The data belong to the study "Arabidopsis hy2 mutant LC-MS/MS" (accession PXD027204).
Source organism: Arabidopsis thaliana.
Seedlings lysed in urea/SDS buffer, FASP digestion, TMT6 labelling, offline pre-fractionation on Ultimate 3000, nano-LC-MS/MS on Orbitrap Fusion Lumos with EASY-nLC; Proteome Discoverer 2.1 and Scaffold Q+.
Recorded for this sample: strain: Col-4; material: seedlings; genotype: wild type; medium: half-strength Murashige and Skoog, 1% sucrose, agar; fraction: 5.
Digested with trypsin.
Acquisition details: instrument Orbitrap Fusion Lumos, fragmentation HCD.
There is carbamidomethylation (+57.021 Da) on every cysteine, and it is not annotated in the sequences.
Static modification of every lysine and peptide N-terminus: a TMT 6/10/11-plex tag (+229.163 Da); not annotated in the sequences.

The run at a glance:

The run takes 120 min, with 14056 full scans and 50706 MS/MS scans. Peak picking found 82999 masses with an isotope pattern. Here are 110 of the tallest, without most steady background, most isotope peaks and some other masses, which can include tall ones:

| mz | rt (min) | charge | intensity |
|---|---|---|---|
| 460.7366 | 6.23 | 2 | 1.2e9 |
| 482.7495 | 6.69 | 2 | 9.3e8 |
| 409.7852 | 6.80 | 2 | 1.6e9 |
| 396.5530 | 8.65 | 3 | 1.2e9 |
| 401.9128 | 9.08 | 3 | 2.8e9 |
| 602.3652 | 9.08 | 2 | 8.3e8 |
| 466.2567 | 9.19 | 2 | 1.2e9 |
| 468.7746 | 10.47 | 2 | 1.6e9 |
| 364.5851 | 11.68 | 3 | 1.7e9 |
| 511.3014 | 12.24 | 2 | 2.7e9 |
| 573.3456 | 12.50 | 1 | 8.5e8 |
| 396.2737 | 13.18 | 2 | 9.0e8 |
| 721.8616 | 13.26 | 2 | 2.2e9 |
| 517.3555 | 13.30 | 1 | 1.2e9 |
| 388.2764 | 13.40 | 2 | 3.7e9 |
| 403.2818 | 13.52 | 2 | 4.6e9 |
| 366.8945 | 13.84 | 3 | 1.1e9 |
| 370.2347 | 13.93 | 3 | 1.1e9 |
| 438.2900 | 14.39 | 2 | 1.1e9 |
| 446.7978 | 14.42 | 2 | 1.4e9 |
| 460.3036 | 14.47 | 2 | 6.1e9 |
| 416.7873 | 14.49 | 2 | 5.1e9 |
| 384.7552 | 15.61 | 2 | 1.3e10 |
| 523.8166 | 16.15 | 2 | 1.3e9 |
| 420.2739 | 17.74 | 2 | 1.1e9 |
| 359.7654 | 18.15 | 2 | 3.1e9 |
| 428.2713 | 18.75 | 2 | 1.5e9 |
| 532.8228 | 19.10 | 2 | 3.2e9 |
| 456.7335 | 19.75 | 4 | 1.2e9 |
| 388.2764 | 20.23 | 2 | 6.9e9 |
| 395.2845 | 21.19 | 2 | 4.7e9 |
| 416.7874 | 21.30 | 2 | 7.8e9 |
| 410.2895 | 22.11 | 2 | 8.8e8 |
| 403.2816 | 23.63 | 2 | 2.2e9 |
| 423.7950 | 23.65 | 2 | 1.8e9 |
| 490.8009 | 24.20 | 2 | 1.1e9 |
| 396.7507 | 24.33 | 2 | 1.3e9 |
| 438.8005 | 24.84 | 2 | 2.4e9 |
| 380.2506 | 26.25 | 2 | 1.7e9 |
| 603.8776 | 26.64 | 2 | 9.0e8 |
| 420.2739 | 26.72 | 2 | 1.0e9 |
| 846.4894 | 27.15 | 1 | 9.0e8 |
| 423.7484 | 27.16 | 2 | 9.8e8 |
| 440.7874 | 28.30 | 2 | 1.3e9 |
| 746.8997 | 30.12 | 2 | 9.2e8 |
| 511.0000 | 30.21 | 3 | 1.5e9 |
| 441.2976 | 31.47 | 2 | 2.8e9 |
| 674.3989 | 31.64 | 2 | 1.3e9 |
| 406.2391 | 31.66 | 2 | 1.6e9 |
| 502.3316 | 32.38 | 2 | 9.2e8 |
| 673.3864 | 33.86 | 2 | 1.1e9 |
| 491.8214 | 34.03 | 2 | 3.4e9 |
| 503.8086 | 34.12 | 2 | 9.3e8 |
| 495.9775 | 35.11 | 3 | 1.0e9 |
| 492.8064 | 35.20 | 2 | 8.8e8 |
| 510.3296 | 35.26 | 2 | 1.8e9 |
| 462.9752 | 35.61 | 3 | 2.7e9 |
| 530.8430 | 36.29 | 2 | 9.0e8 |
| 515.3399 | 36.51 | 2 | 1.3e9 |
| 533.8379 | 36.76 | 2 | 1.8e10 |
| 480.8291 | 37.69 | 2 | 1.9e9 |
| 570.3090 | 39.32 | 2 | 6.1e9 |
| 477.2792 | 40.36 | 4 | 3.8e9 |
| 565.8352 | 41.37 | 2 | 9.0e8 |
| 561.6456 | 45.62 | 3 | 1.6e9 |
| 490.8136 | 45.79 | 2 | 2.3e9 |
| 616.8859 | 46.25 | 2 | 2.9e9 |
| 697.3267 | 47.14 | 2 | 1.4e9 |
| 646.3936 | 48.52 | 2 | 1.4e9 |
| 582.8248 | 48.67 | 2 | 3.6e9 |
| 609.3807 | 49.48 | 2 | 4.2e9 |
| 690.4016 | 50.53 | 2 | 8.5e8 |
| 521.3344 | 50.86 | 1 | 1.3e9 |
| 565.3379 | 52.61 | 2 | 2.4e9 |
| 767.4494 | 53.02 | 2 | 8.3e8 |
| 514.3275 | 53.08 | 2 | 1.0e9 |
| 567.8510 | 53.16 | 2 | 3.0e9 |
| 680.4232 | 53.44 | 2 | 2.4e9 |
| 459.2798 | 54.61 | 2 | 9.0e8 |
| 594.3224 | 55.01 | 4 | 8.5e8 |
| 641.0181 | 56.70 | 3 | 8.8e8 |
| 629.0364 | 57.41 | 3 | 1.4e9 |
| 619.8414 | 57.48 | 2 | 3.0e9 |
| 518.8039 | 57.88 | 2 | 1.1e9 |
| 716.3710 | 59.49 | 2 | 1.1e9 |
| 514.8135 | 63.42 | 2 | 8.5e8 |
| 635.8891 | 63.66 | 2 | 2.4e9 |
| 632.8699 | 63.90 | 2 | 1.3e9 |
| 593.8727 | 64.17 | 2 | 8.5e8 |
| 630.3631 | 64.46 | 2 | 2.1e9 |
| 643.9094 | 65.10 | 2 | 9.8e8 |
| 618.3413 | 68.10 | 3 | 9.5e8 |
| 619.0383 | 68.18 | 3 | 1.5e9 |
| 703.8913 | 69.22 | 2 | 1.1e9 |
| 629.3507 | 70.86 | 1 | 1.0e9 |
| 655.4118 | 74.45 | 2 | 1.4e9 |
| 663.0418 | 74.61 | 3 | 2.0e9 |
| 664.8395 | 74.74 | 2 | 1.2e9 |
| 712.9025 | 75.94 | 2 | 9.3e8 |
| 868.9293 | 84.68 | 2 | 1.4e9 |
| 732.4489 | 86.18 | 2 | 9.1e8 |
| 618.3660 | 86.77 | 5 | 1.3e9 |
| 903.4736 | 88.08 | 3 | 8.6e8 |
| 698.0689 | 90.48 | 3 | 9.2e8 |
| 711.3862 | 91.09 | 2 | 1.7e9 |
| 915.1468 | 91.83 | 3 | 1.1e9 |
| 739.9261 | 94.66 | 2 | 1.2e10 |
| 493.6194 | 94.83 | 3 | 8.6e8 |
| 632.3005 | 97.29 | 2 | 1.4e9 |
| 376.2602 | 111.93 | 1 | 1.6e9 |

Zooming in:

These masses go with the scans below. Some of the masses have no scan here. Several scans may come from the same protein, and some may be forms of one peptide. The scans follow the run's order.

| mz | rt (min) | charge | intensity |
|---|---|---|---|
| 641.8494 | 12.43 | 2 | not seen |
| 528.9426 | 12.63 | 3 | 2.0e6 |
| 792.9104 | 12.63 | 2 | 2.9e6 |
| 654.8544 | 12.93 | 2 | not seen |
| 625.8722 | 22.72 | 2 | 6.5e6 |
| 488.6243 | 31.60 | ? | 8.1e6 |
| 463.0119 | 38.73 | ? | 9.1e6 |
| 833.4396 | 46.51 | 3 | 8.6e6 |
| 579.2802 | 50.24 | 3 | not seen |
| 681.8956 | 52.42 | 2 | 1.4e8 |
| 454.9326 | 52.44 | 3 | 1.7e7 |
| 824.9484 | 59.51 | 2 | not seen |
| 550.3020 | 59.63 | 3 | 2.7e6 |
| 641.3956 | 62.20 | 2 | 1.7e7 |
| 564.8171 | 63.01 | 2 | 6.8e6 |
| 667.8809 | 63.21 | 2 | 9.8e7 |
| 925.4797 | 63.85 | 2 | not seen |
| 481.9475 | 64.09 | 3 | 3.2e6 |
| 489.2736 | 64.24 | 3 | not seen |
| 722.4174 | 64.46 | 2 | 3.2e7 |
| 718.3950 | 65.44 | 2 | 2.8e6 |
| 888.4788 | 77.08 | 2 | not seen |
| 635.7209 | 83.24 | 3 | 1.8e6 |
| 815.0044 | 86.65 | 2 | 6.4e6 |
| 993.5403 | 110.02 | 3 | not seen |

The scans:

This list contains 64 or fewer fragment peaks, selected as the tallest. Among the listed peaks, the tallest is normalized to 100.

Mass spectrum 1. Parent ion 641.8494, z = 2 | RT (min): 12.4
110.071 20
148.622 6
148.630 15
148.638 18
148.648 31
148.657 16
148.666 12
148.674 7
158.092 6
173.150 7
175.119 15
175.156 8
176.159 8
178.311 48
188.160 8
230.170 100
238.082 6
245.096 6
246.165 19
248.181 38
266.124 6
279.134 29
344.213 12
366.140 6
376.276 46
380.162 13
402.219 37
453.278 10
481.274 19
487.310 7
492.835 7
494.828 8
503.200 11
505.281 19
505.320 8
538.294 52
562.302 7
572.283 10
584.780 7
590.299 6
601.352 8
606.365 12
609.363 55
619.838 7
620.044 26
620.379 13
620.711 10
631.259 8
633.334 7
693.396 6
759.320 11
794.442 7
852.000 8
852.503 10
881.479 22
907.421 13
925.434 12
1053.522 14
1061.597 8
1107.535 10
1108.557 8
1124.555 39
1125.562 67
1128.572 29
What each peak is:
376.28	y1
505.32	y2
606.37	y3
693.40	y4
794.44	y5
881.48	y6
402.22	b2
590.30	b4
907.42	b7
487.31	y2-H2O
572.28	b4-H2O
562.30	a4
633.33	prec-NH3++
230.17	cleaved tag
Call: GDSTSTEK
Confidence: very high, 99%
Runners-up: none found
From: 3-hydroxyacyl-[acyl-carrier-protein] dehydratase (At2g22230, Q9SIE3)

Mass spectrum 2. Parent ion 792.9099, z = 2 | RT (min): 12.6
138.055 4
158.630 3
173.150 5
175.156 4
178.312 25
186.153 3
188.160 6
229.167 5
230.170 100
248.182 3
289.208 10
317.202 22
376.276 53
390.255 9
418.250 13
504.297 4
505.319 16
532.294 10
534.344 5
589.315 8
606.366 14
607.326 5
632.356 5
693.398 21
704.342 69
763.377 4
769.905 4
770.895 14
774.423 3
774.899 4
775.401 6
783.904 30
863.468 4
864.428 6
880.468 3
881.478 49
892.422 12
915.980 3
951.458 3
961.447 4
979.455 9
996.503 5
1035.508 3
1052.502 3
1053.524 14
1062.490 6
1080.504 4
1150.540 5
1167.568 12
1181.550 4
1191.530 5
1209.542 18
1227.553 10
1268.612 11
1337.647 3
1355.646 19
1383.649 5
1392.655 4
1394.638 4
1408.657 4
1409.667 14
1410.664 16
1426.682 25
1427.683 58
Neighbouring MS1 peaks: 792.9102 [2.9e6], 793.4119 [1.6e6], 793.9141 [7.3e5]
Compared with scan 1, this peptide measures about 302.12 Da heavier. Recurring here: scan 1's y1, y2, y3, y4 and y6. Moved by the same mass: that scan's b2 to 704.34 (b5 here), b4 to 892.42 (b7 here), b7 to 1209.54 (b10 here).
What each peak is:
376.28	y1
505.32	y2
606.37	y3
693.40	y4
881.48	y6
996.50	y7
1053.52	y8
1167.57	y9
1268.61	y10
317.20	b1
418.25	b2
532.29	b3
589.32	b4
704.34	b5
892.42	b7
979.46	b8
1080.50	b9
1209.54	b10
863.47	y6-H2O
1035.51	y8-H2O
1150.54	y9-NH3
961.45	b8-H2O
1062.49	b9-H2O
1191.53	b10-H2O
289.21	a1
390.26	a2
504.30	a3
864.43	a7
951.46	a8
1052.50	a9
1181.55	a10
783.90	prec-H2O++
230.17	cleaved tag
Call: STNGDSTSTEK
Confidence: very high, 99%
Runners-up: none found
From: 3-hydroxyacyl-[acyl-carrier-protein] dehydratase (At2g22230, Q9SIE3)

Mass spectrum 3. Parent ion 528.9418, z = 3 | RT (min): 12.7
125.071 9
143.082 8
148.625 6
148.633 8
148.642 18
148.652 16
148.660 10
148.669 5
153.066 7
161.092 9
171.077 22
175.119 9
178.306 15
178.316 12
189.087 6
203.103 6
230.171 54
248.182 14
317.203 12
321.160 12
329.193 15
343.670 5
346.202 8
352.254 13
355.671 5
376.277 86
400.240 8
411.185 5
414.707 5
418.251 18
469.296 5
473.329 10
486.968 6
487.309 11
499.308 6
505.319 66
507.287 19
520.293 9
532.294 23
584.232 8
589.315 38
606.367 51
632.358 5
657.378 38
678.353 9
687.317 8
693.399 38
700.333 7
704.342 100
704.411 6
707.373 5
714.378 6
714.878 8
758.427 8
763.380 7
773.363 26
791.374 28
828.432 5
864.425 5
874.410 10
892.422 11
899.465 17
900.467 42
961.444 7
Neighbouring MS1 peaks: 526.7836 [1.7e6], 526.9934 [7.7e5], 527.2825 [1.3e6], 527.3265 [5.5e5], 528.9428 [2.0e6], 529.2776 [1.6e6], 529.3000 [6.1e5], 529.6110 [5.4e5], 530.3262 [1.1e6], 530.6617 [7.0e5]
The same neutral mass as scan 2, at another charge and at about the same time. Shared peaks include scan 2's b3, b4, b5, b7, y1, y2, y3 and y4.
What each peak is:
376.28	y1
505.32	y2
606.37	y3
693.40	y4
317.20	b1
418.25	b2
532.29	b3
589.32	b4
704.34	b5
791.37	b6
892.42	b7
487.31	y2-H2O
400.24	b2-H2O
687.32	b5-NH3
773.36	b6-H2O
874.41	b7-H2O
961.44	b8-H2O
763.38	a6
864.43	a7
161.09	int ST-CO
171.08	int ST-H2O
189.09	int ST
230.17	cleaved tag
Call: STNGDSTSTEK
Confidence: very high, 99%
Runners-up: none found
From: 3-hydroxyacyl-[acyl-carrier-protein] dehydratase (At2g22230, Q9SIE3)

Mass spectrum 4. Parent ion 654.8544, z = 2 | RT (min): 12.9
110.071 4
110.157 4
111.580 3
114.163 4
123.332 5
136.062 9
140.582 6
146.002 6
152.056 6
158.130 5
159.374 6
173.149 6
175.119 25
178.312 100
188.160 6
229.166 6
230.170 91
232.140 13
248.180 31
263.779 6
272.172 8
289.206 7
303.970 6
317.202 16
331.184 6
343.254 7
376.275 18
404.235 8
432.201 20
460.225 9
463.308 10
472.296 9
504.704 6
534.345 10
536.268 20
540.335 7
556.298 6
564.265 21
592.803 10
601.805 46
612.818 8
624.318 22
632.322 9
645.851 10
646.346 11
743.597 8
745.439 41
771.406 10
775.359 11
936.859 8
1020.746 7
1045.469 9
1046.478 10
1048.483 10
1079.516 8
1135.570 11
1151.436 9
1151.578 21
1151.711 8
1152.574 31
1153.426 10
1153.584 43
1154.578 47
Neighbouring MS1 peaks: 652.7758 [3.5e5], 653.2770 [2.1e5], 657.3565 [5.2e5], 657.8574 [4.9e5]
What each peak is:
376.28	y1
463.31	y2
534.35	y3
745.44	y5
317.20	b1
404.24	b2
564.27	b3
775.36	b5
289.21	a1
536.27	a3
645.85	prec-H2O++
230.17	cleaved tag
Call: SSCPNASK
Confidence: moderate, 80%
Runners-up: none of these [very low, 20%]
From: Xyloglucan endotransglucosylase/hydrolase protein 22 (XTH22, Q38857), if the peptide is right

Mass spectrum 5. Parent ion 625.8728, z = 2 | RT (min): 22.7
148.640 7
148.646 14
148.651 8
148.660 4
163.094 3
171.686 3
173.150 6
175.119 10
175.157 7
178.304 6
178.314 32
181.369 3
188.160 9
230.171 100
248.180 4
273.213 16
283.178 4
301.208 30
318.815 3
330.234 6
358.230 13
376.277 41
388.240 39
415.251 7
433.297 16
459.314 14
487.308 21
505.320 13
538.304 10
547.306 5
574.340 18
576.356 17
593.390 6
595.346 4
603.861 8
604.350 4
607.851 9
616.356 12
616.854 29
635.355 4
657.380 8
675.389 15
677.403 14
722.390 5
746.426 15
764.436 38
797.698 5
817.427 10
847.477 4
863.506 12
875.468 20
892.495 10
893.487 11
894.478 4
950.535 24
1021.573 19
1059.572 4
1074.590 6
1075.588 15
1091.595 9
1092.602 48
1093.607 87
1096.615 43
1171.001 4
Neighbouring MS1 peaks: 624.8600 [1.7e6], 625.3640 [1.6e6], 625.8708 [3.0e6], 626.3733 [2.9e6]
What each peak is:
376.28	y1
505.32	y2
576.36	y3
677.40	y4
764.44	y5
863.51	y6
950.54	y7
301.21	b1
388.24	b2
487.31	b3
574.34	b4
675.39	b5
746.43	b6
875.47	b7
657.38	b5-H2O
273.21	a1
459.31	a3
847.48	a7
230.17	cleaved tag
Call: ASVSTAEK
Confidence: very high, 99%
Runners-up: none found
From: 3-phosphoshikimate 1-carboxyvinyltransferase (C24_LOCUS3885, A0A5S9WKB0)

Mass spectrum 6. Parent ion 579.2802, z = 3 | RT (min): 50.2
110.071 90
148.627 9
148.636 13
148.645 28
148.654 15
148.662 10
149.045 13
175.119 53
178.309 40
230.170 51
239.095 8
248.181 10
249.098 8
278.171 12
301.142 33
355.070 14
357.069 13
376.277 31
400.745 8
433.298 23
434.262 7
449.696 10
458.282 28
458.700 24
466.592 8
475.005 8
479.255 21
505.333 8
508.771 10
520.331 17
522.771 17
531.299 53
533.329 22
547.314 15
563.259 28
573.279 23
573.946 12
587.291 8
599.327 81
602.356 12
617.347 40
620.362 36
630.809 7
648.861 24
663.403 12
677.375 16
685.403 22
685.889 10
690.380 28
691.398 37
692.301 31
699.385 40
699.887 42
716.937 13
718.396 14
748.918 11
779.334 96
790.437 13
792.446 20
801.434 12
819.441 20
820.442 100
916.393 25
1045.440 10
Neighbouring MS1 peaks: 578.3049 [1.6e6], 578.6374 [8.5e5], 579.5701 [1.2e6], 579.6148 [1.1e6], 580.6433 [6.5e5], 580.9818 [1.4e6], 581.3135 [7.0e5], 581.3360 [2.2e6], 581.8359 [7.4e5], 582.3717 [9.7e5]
What each peak is:
175.12	y1
563.26	y4
692.30	y5
779.33	y6
916.39	y7
458.70	y7++
1045.44	y8
434.26	b2
533.33	b3
620.36	b4
691.40	b5
820.44	b6
479.26	b7++
522.77	b8++
587.29	b9++
630.81	b10++
449.70	y7-H2O++
602.36	b4-H2O
505.33	a3
663.40	a5
792.45	a6
573.28	prec-H2O+++
110.07	Imm-H
230.17	cleaved tag
Call: FGVSAEHSESWDR
Confidence: very high, 99%
Runners-up: none found
From: 3-phosphoshikimate 1-carboxyvinyltransferase (C24_LOCUS3885, A0A5S9WKB0)

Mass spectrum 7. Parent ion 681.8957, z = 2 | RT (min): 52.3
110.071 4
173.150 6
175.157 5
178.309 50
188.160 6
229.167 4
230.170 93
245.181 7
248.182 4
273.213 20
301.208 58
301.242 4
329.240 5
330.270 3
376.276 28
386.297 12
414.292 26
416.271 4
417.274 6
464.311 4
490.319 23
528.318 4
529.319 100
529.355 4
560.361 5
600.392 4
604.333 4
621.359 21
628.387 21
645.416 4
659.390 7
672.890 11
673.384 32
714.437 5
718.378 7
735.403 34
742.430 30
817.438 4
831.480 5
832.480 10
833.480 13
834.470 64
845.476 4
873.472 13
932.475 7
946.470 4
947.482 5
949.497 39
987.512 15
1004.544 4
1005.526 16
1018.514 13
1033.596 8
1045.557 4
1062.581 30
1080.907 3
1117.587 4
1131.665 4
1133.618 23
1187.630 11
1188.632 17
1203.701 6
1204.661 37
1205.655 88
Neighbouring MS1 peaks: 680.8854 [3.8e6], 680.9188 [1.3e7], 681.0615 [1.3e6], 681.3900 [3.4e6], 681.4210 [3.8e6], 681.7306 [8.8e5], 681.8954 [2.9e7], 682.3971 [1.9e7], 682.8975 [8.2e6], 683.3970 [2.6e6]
What each peak is:
376.28	y1
490.32	y2
621.36	y3
735.40	y4
834.47	y5
949.50	y6
1062.58	y7
301.21	b1
414.29	b2
529.32	b3
628.39	b4
742.43	b5
873.47	b6
987.51	b7
604.33	y3-NH3
718.38	y4-NH3
817.44	y5-NH3
932.48	y6-NH3
1045.56	y7-NH3
273.21	a1
386.30	a2
600.39	a4
714.44	a5
845.48	a6
672.89	prec-H2O++
673.38	prec-NH3++
230.17	cleaved tag
Call: AIDVNMNK
Confidence: very high, 99%
Runners-up: none found
From: 3-phosphoshikimate 1-carboxyvinyltransferase (C24_LOCUS3885, A0A5S9WKB0)

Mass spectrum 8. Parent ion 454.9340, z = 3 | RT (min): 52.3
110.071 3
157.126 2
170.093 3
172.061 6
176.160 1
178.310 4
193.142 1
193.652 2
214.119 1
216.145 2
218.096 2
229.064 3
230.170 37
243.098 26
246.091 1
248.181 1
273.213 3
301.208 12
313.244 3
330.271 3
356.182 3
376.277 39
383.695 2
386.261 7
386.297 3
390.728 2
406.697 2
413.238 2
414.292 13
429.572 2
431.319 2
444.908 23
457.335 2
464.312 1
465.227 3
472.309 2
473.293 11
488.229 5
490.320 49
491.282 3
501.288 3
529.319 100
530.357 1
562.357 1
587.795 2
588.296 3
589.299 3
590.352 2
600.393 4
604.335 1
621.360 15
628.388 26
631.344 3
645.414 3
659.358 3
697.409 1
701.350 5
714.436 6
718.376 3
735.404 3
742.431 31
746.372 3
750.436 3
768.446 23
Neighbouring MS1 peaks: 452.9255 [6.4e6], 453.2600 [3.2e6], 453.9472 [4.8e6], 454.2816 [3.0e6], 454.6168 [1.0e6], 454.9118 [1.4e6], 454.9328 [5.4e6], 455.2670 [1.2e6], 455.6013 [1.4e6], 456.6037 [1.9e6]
The same neutral mass as scan 7, at another charge and at about the same time. Shared peaks include that scan's b2, b3, b4, b5, y1, y2, y3 and y4.
What each peak is:
376.28	y1
490.32	y2
621.36	y3
735.40	y4
301.21	b1
414.29	b2
529.32	b3
628.39	b4
742.43	b5
472.31	y2-H2O
473.29	y2-NH3
604.34	y3-NH3
718.38	y4-NH3
273.21	a1
386.30	a2
600.39	a4
714.44	a5
214.12	int VN
218.10	int NM-CO
246.09	int NM
230.17	cleaved tag
Call: AIDVNMNK
Confidence: very high, 99%
Runners-up: none found
From: 3-phosphoshikimate 1-carboxyvinyltransferase (C24_LOCUS3885, A0A5S9WKB0)

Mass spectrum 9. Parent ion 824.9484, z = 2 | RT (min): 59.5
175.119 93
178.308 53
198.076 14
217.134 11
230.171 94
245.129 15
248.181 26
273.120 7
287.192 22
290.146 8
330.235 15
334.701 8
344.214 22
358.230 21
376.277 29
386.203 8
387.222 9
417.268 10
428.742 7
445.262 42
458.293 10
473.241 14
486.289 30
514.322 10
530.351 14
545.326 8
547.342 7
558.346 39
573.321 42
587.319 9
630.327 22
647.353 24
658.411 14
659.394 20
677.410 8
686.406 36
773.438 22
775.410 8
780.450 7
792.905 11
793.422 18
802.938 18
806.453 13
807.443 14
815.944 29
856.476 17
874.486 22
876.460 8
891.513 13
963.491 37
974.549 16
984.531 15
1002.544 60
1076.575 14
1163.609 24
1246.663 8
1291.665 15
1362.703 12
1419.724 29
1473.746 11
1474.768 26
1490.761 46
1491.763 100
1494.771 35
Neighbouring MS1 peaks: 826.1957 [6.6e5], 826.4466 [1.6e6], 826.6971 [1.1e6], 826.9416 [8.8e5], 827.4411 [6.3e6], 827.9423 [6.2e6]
What each peak is:
175.12	y1
290.15	y2
647.35	y5
775.41	y6
876.46	y7
963.49	y8
1076.58	y9
1163.61	y10
1291.67	y11
1362.70	y12
287.19	b1
358.23	b2
486.29	b3
573.32	b4
686.41	b5
773.44	b6
874.49	b7
1002.54	b8
1246.66	b10
1474.77	b12
273.12	y2-NH3
386.20	y3-NH3
630.33	y5-NH3
473.24	y8-H2O++
856.48	b7-H2O
984.53	b8-H2O
330.24	a2
458.29	a3
545.33	a4
658.41	a5
974.55	a8
815.94	prec-H2O++
217.13	int PF-CO
245.13	int PF
230.17	cleaved tag
Call: GAQSISTQPFLDR
Confidence: very high, 99%
Runners-up: none found
From: BAHD acyltransferase DCR (DCR, Q9FF86)

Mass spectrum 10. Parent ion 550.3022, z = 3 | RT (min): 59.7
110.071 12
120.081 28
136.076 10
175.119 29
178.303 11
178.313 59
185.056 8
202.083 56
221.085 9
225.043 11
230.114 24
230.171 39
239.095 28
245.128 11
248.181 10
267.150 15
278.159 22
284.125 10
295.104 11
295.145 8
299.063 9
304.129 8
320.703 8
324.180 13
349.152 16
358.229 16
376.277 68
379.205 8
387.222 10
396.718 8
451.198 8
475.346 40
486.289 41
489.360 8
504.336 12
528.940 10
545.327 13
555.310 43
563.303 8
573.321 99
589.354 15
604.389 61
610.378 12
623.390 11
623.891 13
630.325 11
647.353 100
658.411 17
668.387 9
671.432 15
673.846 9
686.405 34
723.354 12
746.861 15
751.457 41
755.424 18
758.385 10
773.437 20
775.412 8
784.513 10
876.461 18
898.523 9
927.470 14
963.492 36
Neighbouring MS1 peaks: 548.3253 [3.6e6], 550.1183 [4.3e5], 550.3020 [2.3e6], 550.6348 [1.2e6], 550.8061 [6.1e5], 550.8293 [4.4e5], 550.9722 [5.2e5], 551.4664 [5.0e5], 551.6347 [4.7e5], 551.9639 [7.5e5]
Same neutral mass as scan 9, at another charge and at about the same time. The peaks in common include scan 9's b4, b5, b6, y1, y5, y6, y7 and y8.
What each peak is:
175.12	y1
647.35	y5
324.18	y5++
775.41	y6
876.46	y7
963.49	y8
358.23	b2
486.29	b3
573.32	b4
686.41	b5
773.44	b6
630.33	y5-NH3
758.39	y6-NH3
379.21	y6-H2O++
555.31	b4-H2O
755.42	b6-H2O
545.33	a4
658.41	a5
120.08	Imm-F
230.17	cleaved tag
Call: GAQSISTQPFLDR
Confidence: very high, 99%
Runners-up: none found
From: BAHD acyltransferase DCR (DCR, Q9FF86)

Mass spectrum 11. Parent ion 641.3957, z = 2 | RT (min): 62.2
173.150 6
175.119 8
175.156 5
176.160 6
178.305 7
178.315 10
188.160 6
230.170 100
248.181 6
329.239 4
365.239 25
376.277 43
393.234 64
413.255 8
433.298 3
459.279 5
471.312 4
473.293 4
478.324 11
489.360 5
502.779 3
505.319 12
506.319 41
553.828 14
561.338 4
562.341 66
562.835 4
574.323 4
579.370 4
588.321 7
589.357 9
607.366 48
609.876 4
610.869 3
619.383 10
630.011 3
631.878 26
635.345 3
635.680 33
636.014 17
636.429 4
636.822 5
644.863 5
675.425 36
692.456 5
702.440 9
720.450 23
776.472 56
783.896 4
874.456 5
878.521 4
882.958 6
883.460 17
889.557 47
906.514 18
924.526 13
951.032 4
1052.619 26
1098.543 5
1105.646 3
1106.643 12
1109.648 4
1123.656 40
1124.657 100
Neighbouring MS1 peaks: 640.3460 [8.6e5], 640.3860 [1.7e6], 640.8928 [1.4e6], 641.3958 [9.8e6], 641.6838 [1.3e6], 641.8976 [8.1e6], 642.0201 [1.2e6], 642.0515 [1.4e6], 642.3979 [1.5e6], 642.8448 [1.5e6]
What each peak is:
376.28	y1
505.32	y2
562.34	y3
675.43	y4
776.47	y5
889.56	y6
393.23	b1
506.32	b2
607.37	b3
720.45	b4
906.51	b6
589.36	b3-H2O
702.44	b4-H2O
365.24	a1
478.32	a2
579.37	a3
692.46	a4
878.52	a6
230.17	cleaved tag
Call: YLTIGEK
Confidence: very high, 99%
Runners-up: none found
From: Ras-related protein RABC1 (RABC1, O23657)

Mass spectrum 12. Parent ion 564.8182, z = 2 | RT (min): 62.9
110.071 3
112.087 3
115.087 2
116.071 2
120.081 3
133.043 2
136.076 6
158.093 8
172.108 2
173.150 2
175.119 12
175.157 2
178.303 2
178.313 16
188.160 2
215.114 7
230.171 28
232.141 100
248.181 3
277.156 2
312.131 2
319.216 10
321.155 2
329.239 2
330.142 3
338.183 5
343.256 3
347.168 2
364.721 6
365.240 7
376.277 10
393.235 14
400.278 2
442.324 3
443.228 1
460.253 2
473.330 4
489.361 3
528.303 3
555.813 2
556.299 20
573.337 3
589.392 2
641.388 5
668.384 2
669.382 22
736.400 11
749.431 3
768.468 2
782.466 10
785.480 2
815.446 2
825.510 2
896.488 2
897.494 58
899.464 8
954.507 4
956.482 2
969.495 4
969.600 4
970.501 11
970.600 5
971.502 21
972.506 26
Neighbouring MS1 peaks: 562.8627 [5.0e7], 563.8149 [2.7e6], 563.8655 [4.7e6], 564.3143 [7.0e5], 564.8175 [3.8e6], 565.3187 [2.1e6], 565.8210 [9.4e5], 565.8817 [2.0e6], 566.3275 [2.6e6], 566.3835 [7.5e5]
What each peak is:
175.12	y1
232.14	y2
347.17	y3
460.25	y4
573.34	y5
736.40	y6
393.24	b1
556.30	b2
669.38	b3
782.47	b4
897.49	b5
954.51	b6
158.09	y1-NH3
215.11	y2-NH3
330.14	y3-NH3
443.23	y4-NH3
365.24	a1
528.30	a2
641.39	a3
555.81	prec-H2O++
277.16	int YL
112.09	Imm-R-NH3
136.08	Imm-Y
230.17	cleaved tag
Call: YYLLDGR
Confidence: very high, 99%
Runners-up: none found
From: Early nodulin-like protein 19 (ENODL19, Q9STZ8)

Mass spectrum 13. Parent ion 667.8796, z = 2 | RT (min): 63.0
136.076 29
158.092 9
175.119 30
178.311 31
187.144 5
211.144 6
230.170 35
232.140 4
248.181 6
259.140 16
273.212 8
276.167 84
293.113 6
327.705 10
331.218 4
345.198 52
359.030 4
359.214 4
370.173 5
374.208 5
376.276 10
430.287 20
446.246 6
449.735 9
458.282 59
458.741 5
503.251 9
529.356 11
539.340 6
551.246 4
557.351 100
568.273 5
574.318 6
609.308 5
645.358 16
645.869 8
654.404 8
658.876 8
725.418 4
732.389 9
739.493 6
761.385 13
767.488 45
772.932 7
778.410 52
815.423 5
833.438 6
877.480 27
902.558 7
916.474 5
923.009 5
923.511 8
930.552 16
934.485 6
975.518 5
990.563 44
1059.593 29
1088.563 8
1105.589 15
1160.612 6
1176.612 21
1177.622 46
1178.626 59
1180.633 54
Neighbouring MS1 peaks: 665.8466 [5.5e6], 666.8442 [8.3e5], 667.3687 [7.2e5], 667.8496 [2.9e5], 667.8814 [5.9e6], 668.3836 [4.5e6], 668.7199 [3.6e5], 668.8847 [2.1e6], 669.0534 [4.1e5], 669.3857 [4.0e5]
What each peak is:
175.12	y1
276.17	y2
568.27	y4
778.41	y6
877.48	y7
990.56	y8
345.20	b1
458.28	b2
557.35	b3
654.40	b4
767.49	b5
930.55	b6
1059.59	b7
158.09	y1-NH3
259.14	y2-NH3
551.25	y4-NH3
761.39	y6-NH3
539.34	b3-H2O
430.29	a2
529.36	a3
739.49	a5
902.56	a6
658.88	prec-H2O++
211.14	int PL
293.11	int YE
374.21	int PLY
503.25	int PLYE
136.08	Imm-Y
230.17	cleaved tag
Call: DIVPLYETR
Confidence: very high, 99%
Runners-up: none found
From: Early nodulin-like protein 19 (ENODL19, Q9STZ8)

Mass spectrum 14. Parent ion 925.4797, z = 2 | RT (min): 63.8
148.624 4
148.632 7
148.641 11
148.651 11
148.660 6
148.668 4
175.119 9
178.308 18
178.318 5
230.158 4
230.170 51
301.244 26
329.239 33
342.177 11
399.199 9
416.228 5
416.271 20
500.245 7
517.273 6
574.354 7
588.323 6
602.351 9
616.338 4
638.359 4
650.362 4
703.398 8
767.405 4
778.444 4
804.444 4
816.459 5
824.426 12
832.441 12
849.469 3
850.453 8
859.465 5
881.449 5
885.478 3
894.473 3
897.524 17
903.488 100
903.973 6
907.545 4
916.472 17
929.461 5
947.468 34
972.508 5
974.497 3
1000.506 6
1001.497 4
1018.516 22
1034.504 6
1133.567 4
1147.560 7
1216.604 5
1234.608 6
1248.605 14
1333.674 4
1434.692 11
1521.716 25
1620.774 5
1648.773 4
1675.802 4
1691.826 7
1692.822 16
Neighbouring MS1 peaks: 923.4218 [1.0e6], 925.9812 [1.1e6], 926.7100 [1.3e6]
What each peak is:
175.12	y1
416.23	y4
517.27	y5
616.34	y6
816.46	y8
903.49	y9
1018.52	y10
1147.56	y11
1248.61	y12
1434.69	y13
1521.72	y14
329.24	b1
416.27	b2
602.35	b3
703.40	b4
832.44	b5
947.47	b6
1034.50	b7
1133.57	b8
1234.61	b9
1333.67	b10
342.18	y3-NH3
399.20	y4-NH3
500.25	y5-NH3
885.48	y9-H2O
1000.51	y10-H2O
1001.50	y10-NH3
929.46	b6-H2O
1216.60	b9-H2O
301.24	a1
574.35	a3
804.44	a5
916.47	prec-H2O++
230.17	cleaved tag
Call: VSWTEN(+0.98)SVTVTGPSR
Confidence: very high, 99%
Runners-up: none found
From: 3-phosphoshikimate 1-carboxyvinyltransferase (C24_LOCUS3885, A0A5S9WKB0)

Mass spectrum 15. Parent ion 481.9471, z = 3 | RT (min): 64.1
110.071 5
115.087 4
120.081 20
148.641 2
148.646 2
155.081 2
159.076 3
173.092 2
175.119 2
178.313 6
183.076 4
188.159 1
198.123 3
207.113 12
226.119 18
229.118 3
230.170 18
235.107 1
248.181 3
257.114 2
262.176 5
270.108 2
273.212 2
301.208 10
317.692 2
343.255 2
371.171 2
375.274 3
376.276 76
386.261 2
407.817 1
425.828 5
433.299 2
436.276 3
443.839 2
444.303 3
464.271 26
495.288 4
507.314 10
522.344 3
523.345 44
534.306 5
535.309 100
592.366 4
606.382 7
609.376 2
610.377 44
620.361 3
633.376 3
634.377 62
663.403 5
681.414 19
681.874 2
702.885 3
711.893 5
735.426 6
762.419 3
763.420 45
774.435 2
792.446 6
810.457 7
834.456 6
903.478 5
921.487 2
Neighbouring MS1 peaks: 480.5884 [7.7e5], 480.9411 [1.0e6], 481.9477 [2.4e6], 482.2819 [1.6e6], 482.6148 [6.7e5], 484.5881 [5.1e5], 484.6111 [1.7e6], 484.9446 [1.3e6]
What each peak is:
376.28	y1
523.35	y2
262.18	y2++
610.38	y3
681.41	y4
810.46	y5
301.21	b1
464.27	b2
535.31	b3
634.38	b4
763.42	b5
834.46	b6
921.49	b7
592.37	y3-H2O
663.40	y4-H2O
792.45	y5-H2O
903.48	b7-H2O
273.21	a1
436.28	a2
507.31	a3
606.38	a4
735.43	a5
159.08	int AS
207.11	int YA-CO
229.12	int VE
235.11	int YA
120.08	Imm-F
230.17	cleaved tag
Call: AYAVEASFK
Confidence: very high, 99%
Runners-up: none found
From: Thylakoid lumenal 17.4 kDa protein, chloroplastic (TL17, P81760)

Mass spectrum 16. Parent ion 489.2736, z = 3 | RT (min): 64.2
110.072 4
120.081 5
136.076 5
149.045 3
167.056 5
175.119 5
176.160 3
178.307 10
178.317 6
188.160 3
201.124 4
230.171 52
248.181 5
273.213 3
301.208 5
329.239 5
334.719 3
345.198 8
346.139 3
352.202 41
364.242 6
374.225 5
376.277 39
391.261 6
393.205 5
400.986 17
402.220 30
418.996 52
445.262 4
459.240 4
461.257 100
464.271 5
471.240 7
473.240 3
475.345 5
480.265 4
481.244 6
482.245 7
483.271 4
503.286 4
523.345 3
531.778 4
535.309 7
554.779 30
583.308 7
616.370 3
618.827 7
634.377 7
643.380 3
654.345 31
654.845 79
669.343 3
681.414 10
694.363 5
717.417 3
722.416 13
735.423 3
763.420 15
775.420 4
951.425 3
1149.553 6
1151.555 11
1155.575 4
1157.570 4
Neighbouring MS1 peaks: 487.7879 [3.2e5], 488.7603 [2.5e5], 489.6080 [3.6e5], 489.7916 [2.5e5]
What each peak is:
376.28	y1
523.35	y2
681.41	y4
583.31	y8++
301.21	b1
464.27	b2
535.31	b3
634.38	b4
616.37	b4-H2O
273.21	a1
483.27	prec-H2O+++
120.08	Imm-F
136.08	Imm-Y
230.17	cleaved tag
Call: AYAVEASFK and a sodium ion in place of a proton (+21.982 Da), position not fixed by the fragments
Confidence: low, 40%
Runners-up: none of these [low, 60%]
From: Thylakoid lumenal 17.4 kDa protein, chloroplastic (TL17, P81760), if the peptide is right

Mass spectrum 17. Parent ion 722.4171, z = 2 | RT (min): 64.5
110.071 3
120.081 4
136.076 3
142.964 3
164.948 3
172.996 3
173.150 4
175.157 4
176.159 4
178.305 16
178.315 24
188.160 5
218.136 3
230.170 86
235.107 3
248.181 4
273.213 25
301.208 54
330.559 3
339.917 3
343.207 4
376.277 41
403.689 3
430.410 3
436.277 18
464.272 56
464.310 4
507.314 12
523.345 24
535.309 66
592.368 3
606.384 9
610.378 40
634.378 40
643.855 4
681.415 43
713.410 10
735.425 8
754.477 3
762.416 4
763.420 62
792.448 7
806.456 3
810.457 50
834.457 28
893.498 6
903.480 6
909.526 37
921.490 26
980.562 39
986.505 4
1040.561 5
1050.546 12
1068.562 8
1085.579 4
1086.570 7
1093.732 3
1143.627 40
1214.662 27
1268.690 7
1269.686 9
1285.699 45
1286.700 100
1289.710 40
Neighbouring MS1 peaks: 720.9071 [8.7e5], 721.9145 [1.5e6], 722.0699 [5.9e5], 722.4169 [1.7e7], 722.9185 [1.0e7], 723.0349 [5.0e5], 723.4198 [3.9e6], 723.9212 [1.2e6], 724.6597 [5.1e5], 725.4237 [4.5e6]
The same neutral mass as scan 15, at another charge and at about the same time. Shared peaks include that scan's b5, b6, b7, y1, y2, y3, y4 and y5.
What each peak is:
376.28	y1
523.35	y2
610.38	y3
681.42	y4
810.46	y5
909.53	y6
980.56	y7
1143.63	y8
301.21	b1
464.27	b2
535.31	b3
634.38	b4
763.42	b5
834.46	b6
921.49	b7
1068.56	b8
592.37	y3-H2O
792.45	y5-H2O
903.48	b7-H2O
1050.55	b8-H2O
273.21	a1
436.28	a2
507.31	a3
606.38	a4
735.43	a5
893.50	a7
1040.56	a8
713.41	prec-H2O++
235.11	int YA
120.08	Imm-F
136.08	Imm-Y
230.17	cleaved tag
Call: AYAVEASFK
Confidence: very high, 99%
Runners-up: none found
From: Thylakoid lumenal 17.4 kDa protein, chloroplastic (TL17, P81760)

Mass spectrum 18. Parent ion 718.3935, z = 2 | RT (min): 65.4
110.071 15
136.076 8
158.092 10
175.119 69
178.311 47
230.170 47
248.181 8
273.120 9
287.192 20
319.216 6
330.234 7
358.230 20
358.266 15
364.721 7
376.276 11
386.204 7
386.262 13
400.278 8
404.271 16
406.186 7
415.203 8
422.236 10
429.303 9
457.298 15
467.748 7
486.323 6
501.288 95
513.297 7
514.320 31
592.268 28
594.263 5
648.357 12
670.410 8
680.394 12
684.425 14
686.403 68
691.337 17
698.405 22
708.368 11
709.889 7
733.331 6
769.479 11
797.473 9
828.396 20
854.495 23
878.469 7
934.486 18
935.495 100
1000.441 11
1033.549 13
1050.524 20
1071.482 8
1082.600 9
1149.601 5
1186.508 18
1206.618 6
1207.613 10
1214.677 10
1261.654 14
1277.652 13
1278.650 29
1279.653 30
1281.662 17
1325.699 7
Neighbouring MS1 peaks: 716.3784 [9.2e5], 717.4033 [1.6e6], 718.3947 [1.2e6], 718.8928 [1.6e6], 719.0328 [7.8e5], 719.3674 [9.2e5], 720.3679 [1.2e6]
What each peak is:
175.12	y1
935.50	y8
1050.52	y9
1149.60	y10
287.19	b1
386.26	b2
501.29	b3
648.36	b4
934.49	b7
1033.55	b8
1261.65	b10
158.09	y1-NH3
273.12	y2-NH3
386.20	y3-NH3
358.27	a2
230.17	cleaved tag
Call: GVN(+0.98)FTNAVIDR
Confidence: very high, 99%
Runners-up: none found
From: Thylakoid lumenal 17.4 kDa protein, chloroplastic (TL17, P81760)

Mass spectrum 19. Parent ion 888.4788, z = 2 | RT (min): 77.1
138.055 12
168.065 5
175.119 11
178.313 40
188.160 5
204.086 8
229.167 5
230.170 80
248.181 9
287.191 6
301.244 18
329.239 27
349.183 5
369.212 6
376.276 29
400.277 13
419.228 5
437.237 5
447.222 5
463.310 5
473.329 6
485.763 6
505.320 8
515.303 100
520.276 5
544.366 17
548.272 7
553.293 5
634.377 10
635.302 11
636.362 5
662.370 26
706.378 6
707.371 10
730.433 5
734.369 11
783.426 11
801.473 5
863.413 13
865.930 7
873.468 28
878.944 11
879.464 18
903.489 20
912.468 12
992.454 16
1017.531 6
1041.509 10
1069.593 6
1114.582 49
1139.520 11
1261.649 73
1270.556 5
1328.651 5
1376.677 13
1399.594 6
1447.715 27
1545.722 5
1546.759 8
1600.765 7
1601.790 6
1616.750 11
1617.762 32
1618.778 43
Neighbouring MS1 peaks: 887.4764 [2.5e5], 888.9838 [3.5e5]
What each peak is:
175.12	y1
349.18	y3
707.37	y7
903.49	y9
1017.53	y10
1114.58	y11
1261.65	y12
1376.68	y13
1447.72	y14
329.24	b1
400.28	b2
515.30	b3
662.37	b4
873.47	b6
1069.59	b8
301.24	a1
634.38	a4
879.46	prec-H2O++
230.17	cleaved tag
Call: VADFPNPVASSISSR
Confidence: very high, 99%
Runners-up: none found
From: Probable inactive ATP-dependent zinc metalloprotease FTSHI 1, chloroplastic (FTSHI1, O22993)
Likely interfering peptide: GCTSVEEFMEK, charge 2, m/z 887.94; its peaks: y1 376.28, b2 447.22, y2 505.32, b3 548.27, b4 635.30, y3 636.36, b5 734.37, y4 783.43, b6 863.41, y5 912.47, b7 992.45, y6 1041.51, b8 1139.52, b9 1270.56

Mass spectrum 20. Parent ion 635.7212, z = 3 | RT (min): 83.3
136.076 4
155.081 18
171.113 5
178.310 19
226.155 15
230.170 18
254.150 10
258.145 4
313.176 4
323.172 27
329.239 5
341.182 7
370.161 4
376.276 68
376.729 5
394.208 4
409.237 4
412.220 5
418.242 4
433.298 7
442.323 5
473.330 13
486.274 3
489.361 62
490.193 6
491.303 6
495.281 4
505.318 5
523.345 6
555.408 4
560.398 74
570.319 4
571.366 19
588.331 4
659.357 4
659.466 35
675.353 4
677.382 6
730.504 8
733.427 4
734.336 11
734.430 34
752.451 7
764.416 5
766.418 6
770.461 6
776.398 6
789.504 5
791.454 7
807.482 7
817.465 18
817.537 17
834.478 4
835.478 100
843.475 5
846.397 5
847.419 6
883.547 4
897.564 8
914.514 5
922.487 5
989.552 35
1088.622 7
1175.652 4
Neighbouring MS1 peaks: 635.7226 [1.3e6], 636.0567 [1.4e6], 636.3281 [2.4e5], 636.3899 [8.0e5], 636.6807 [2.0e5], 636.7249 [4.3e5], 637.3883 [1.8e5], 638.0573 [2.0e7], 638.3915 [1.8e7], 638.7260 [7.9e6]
What each peak is:
376.28	y1
489.36	y2
560.40	y3
659.47	y4
730.50	y5
817.54	y6
329.24	b1
442.32	b2
571.37	b3
734.43	b4
835.48	b5
989.55	b7
1088.62	b8
1175.65	b9
817.47	b5-H2O
914.51	b6-H2O
807.48	a5
155.08	int PG
171.11	int AV
254.15	int PGV
258.15	int VSA
341.18	int PGVS
412.22	int PGVSA
136.08	Imm-Y
230.17	cleaved tag
Call: VIEYTPGVSAVAIK
Confidence: very high, 99%
Runners-up: none found
From: 3-hydroxyacyl-[acyl-carrier-protein] dehydratase (At2g22230, Q9SIE3)

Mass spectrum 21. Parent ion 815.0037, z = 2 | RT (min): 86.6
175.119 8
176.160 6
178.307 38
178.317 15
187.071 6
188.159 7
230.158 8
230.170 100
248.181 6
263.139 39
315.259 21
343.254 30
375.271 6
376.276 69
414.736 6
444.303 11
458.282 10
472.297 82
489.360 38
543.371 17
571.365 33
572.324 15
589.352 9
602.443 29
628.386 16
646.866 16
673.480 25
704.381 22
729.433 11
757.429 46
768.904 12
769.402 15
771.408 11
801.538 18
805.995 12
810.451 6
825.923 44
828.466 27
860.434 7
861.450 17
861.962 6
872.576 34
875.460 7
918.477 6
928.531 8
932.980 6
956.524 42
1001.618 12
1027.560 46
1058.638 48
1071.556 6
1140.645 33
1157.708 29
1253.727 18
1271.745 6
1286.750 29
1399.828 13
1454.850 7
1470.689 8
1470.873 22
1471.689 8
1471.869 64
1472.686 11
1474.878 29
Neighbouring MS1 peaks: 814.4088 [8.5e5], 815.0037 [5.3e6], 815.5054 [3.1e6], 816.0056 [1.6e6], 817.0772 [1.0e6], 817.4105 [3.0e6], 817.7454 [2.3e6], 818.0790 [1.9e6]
What each peak is:
376.28	y1
489.36	y2
602.44	y3
673.48	y4
801.54	y5
872.58	y6
1001.62	y7
1058.64	y8
1157.71	y9
1286.75	y10
343.25	b1
472.30	b2
571.37	b3
628.39	b4
757.43	b5
828.47	b6
956.52	b7
1027.56	b8
1140.65	b9
1253.73	b10
810.45	b6-H2O
315.26	a1
444.30	a2
543.37	a3
729.43	a5
928.53	a7
806.00	prec-H2O++
187.07	int GE
230.17	cleaved tag
Call: LEVGEAQALLK
Confidence: very high, 99%
Runners-up: none found
From: Probable inactive ATP-dependent zinc metalloprotease FTSHI 1, chloroplastic (FTSHI1, O22993)

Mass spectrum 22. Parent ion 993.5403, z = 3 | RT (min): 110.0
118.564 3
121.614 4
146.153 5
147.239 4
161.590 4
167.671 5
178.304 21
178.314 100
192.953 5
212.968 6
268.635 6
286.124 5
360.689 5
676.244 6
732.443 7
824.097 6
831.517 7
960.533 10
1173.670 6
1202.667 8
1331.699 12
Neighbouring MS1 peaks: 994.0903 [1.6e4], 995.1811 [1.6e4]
What each peak is:
732.44	y4
831.52	y5
1173.67	y8
960.53	b6
1202.67	b8
1331.70	b9
Call: FQNLLDLEEPTFQNEVVENLK selected as M+1
Confidence: high, 90%
Runners-up: none found
From: BAHD acyltransferase DCR (DCR, Q9FF86)

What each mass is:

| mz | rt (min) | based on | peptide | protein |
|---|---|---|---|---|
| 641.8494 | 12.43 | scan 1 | GDSTSTEK | 3-hydroxyacyl-[acyl-carrier-protein] dehydratase (Q9SIE3) |
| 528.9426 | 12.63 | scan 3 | STNGDSTSTEK | 3-hydroxyacyl-[acyl-carrier-protein] dehydratase (Q9SIE3) |
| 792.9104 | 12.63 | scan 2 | STNGDSTSTEK | 3-hydroxyacyl-[acyl-carrier-protein] dehydratase (Q9SIE3) |
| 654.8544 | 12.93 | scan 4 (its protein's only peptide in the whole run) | SSCPNASK (uncertain) | XTH22, if the peptide is right (rests on one peptide) |
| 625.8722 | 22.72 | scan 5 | ASVSTAEK | 3-phosphoshikimate 1-carboxyvinyltransferase (A0A5S9WKB0) |
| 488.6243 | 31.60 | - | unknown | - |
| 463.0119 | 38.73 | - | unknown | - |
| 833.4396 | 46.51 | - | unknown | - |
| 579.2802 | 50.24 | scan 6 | FGVSAEHSESWDR | 3-phosphoshikimate 1-carboxyvinyltransferase (A0A5S9WKB0) |
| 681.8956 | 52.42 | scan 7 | AIDVNMNK | 3-phosphoshikimate 1-carboxyvinyltransferase (A0A5S9WKB0) |
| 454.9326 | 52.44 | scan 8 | AIDVNMNK | 3-phosphoshikimate 1-carboxyvinyltransferase (A0A5S9WKB0) |
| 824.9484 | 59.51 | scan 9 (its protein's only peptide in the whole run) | GAQSISTQPFLDR | DCR (rests on one peptide) |
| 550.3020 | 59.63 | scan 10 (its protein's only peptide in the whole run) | GAQSISTQPFLDR | DCR (rests on one peptide) |
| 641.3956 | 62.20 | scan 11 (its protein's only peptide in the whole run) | YLTIGEK | RABC1 (rests on one peptide) |
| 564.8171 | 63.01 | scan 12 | YYLLDGR | ENODL19 |
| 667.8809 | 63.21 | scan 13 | DIVPLYETR | ENODL19 |
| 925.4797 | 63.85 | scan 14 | VSWTEN(+0.98)SVTVTGPSR | 3-phosphoshikimate 1-carboxyvinyltransferase (A0A5S9WKB0) |
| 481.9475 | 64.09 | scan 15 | AYAVEASFK | TL17 |
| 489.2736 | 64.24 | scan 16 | AYAVEASFK with a sodium ion in place of a proton (+21.982 Da) (unlocalised) (only a guess) | TL17, if the peptide is right |
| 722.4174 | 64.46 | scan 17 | AYAVEASFK | TL17 |
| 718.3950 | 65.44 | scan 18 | GVN(+0.98)FTNAVIDR | TL17 |
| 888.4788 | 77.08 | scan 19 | VADFPNPVASSISSR | FTSHI1 |
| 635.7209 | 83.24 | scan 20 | VIEYTPGVSAVAIK | 3-hydroxyacyl-[acyl-carrier-protein] dehydratase (Q9SIE3) |
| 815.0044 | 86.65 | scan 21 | LEVGEAQALLK | FTSHI1 |
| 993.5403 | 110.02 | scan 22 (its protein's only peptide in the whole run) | FQNLLDLEEPTFQNEVVENLK selected as M+1 | DCR (rests on one peptide) |

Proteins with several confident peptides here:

- Scans 1, 2, 3 and 20: 3 peptides of 3-hydroxyacyl-[acyl-carrier-protein] dehydratase (At2g22230, Q9SIE3). These scans cover residues 51-61 and 97-110 of its 220 residues.
- Scans 5, 6, 7, 8 and 14: 4 peptides of 3-phosphoshikimate 1-carboxyvinyltransferase (C24_LOCUS3885, A0A5S9WKB0). These scans cover residues 71-78, 297-309, 374-388 and 398-405 of its 521 residues.
- Scans 9, 10 and 22: 2 peptides of BAHD acyltransferase DCR (DCR, Q9FF86). These scans cover residues 46-66 and 189-201 of its 484 residues.
- Scans 12 and 13: 2 peptides of Early nodulin-like protein 19 (ENODL19, Q9STZ8). These scans cover residues 96-104 and 106-112 of its 141 residues.
- Scans 15, 17 and 18: 2 peptides of Thylakoid lumenal 17.4 kDa protein, chloroplastic (TL17, P81760). These scans cover residues 154-173 of its 236 residues. Scan 16 may belong here too.
- Scans 19 and 21: 2 peptides of Probable inactive ATP-dependent zinc metalloprotease FTSHI 1, chloroplastic (FTSHI1, O22993). These scans cover residues 235-245 and 265-279 of its 946 residues.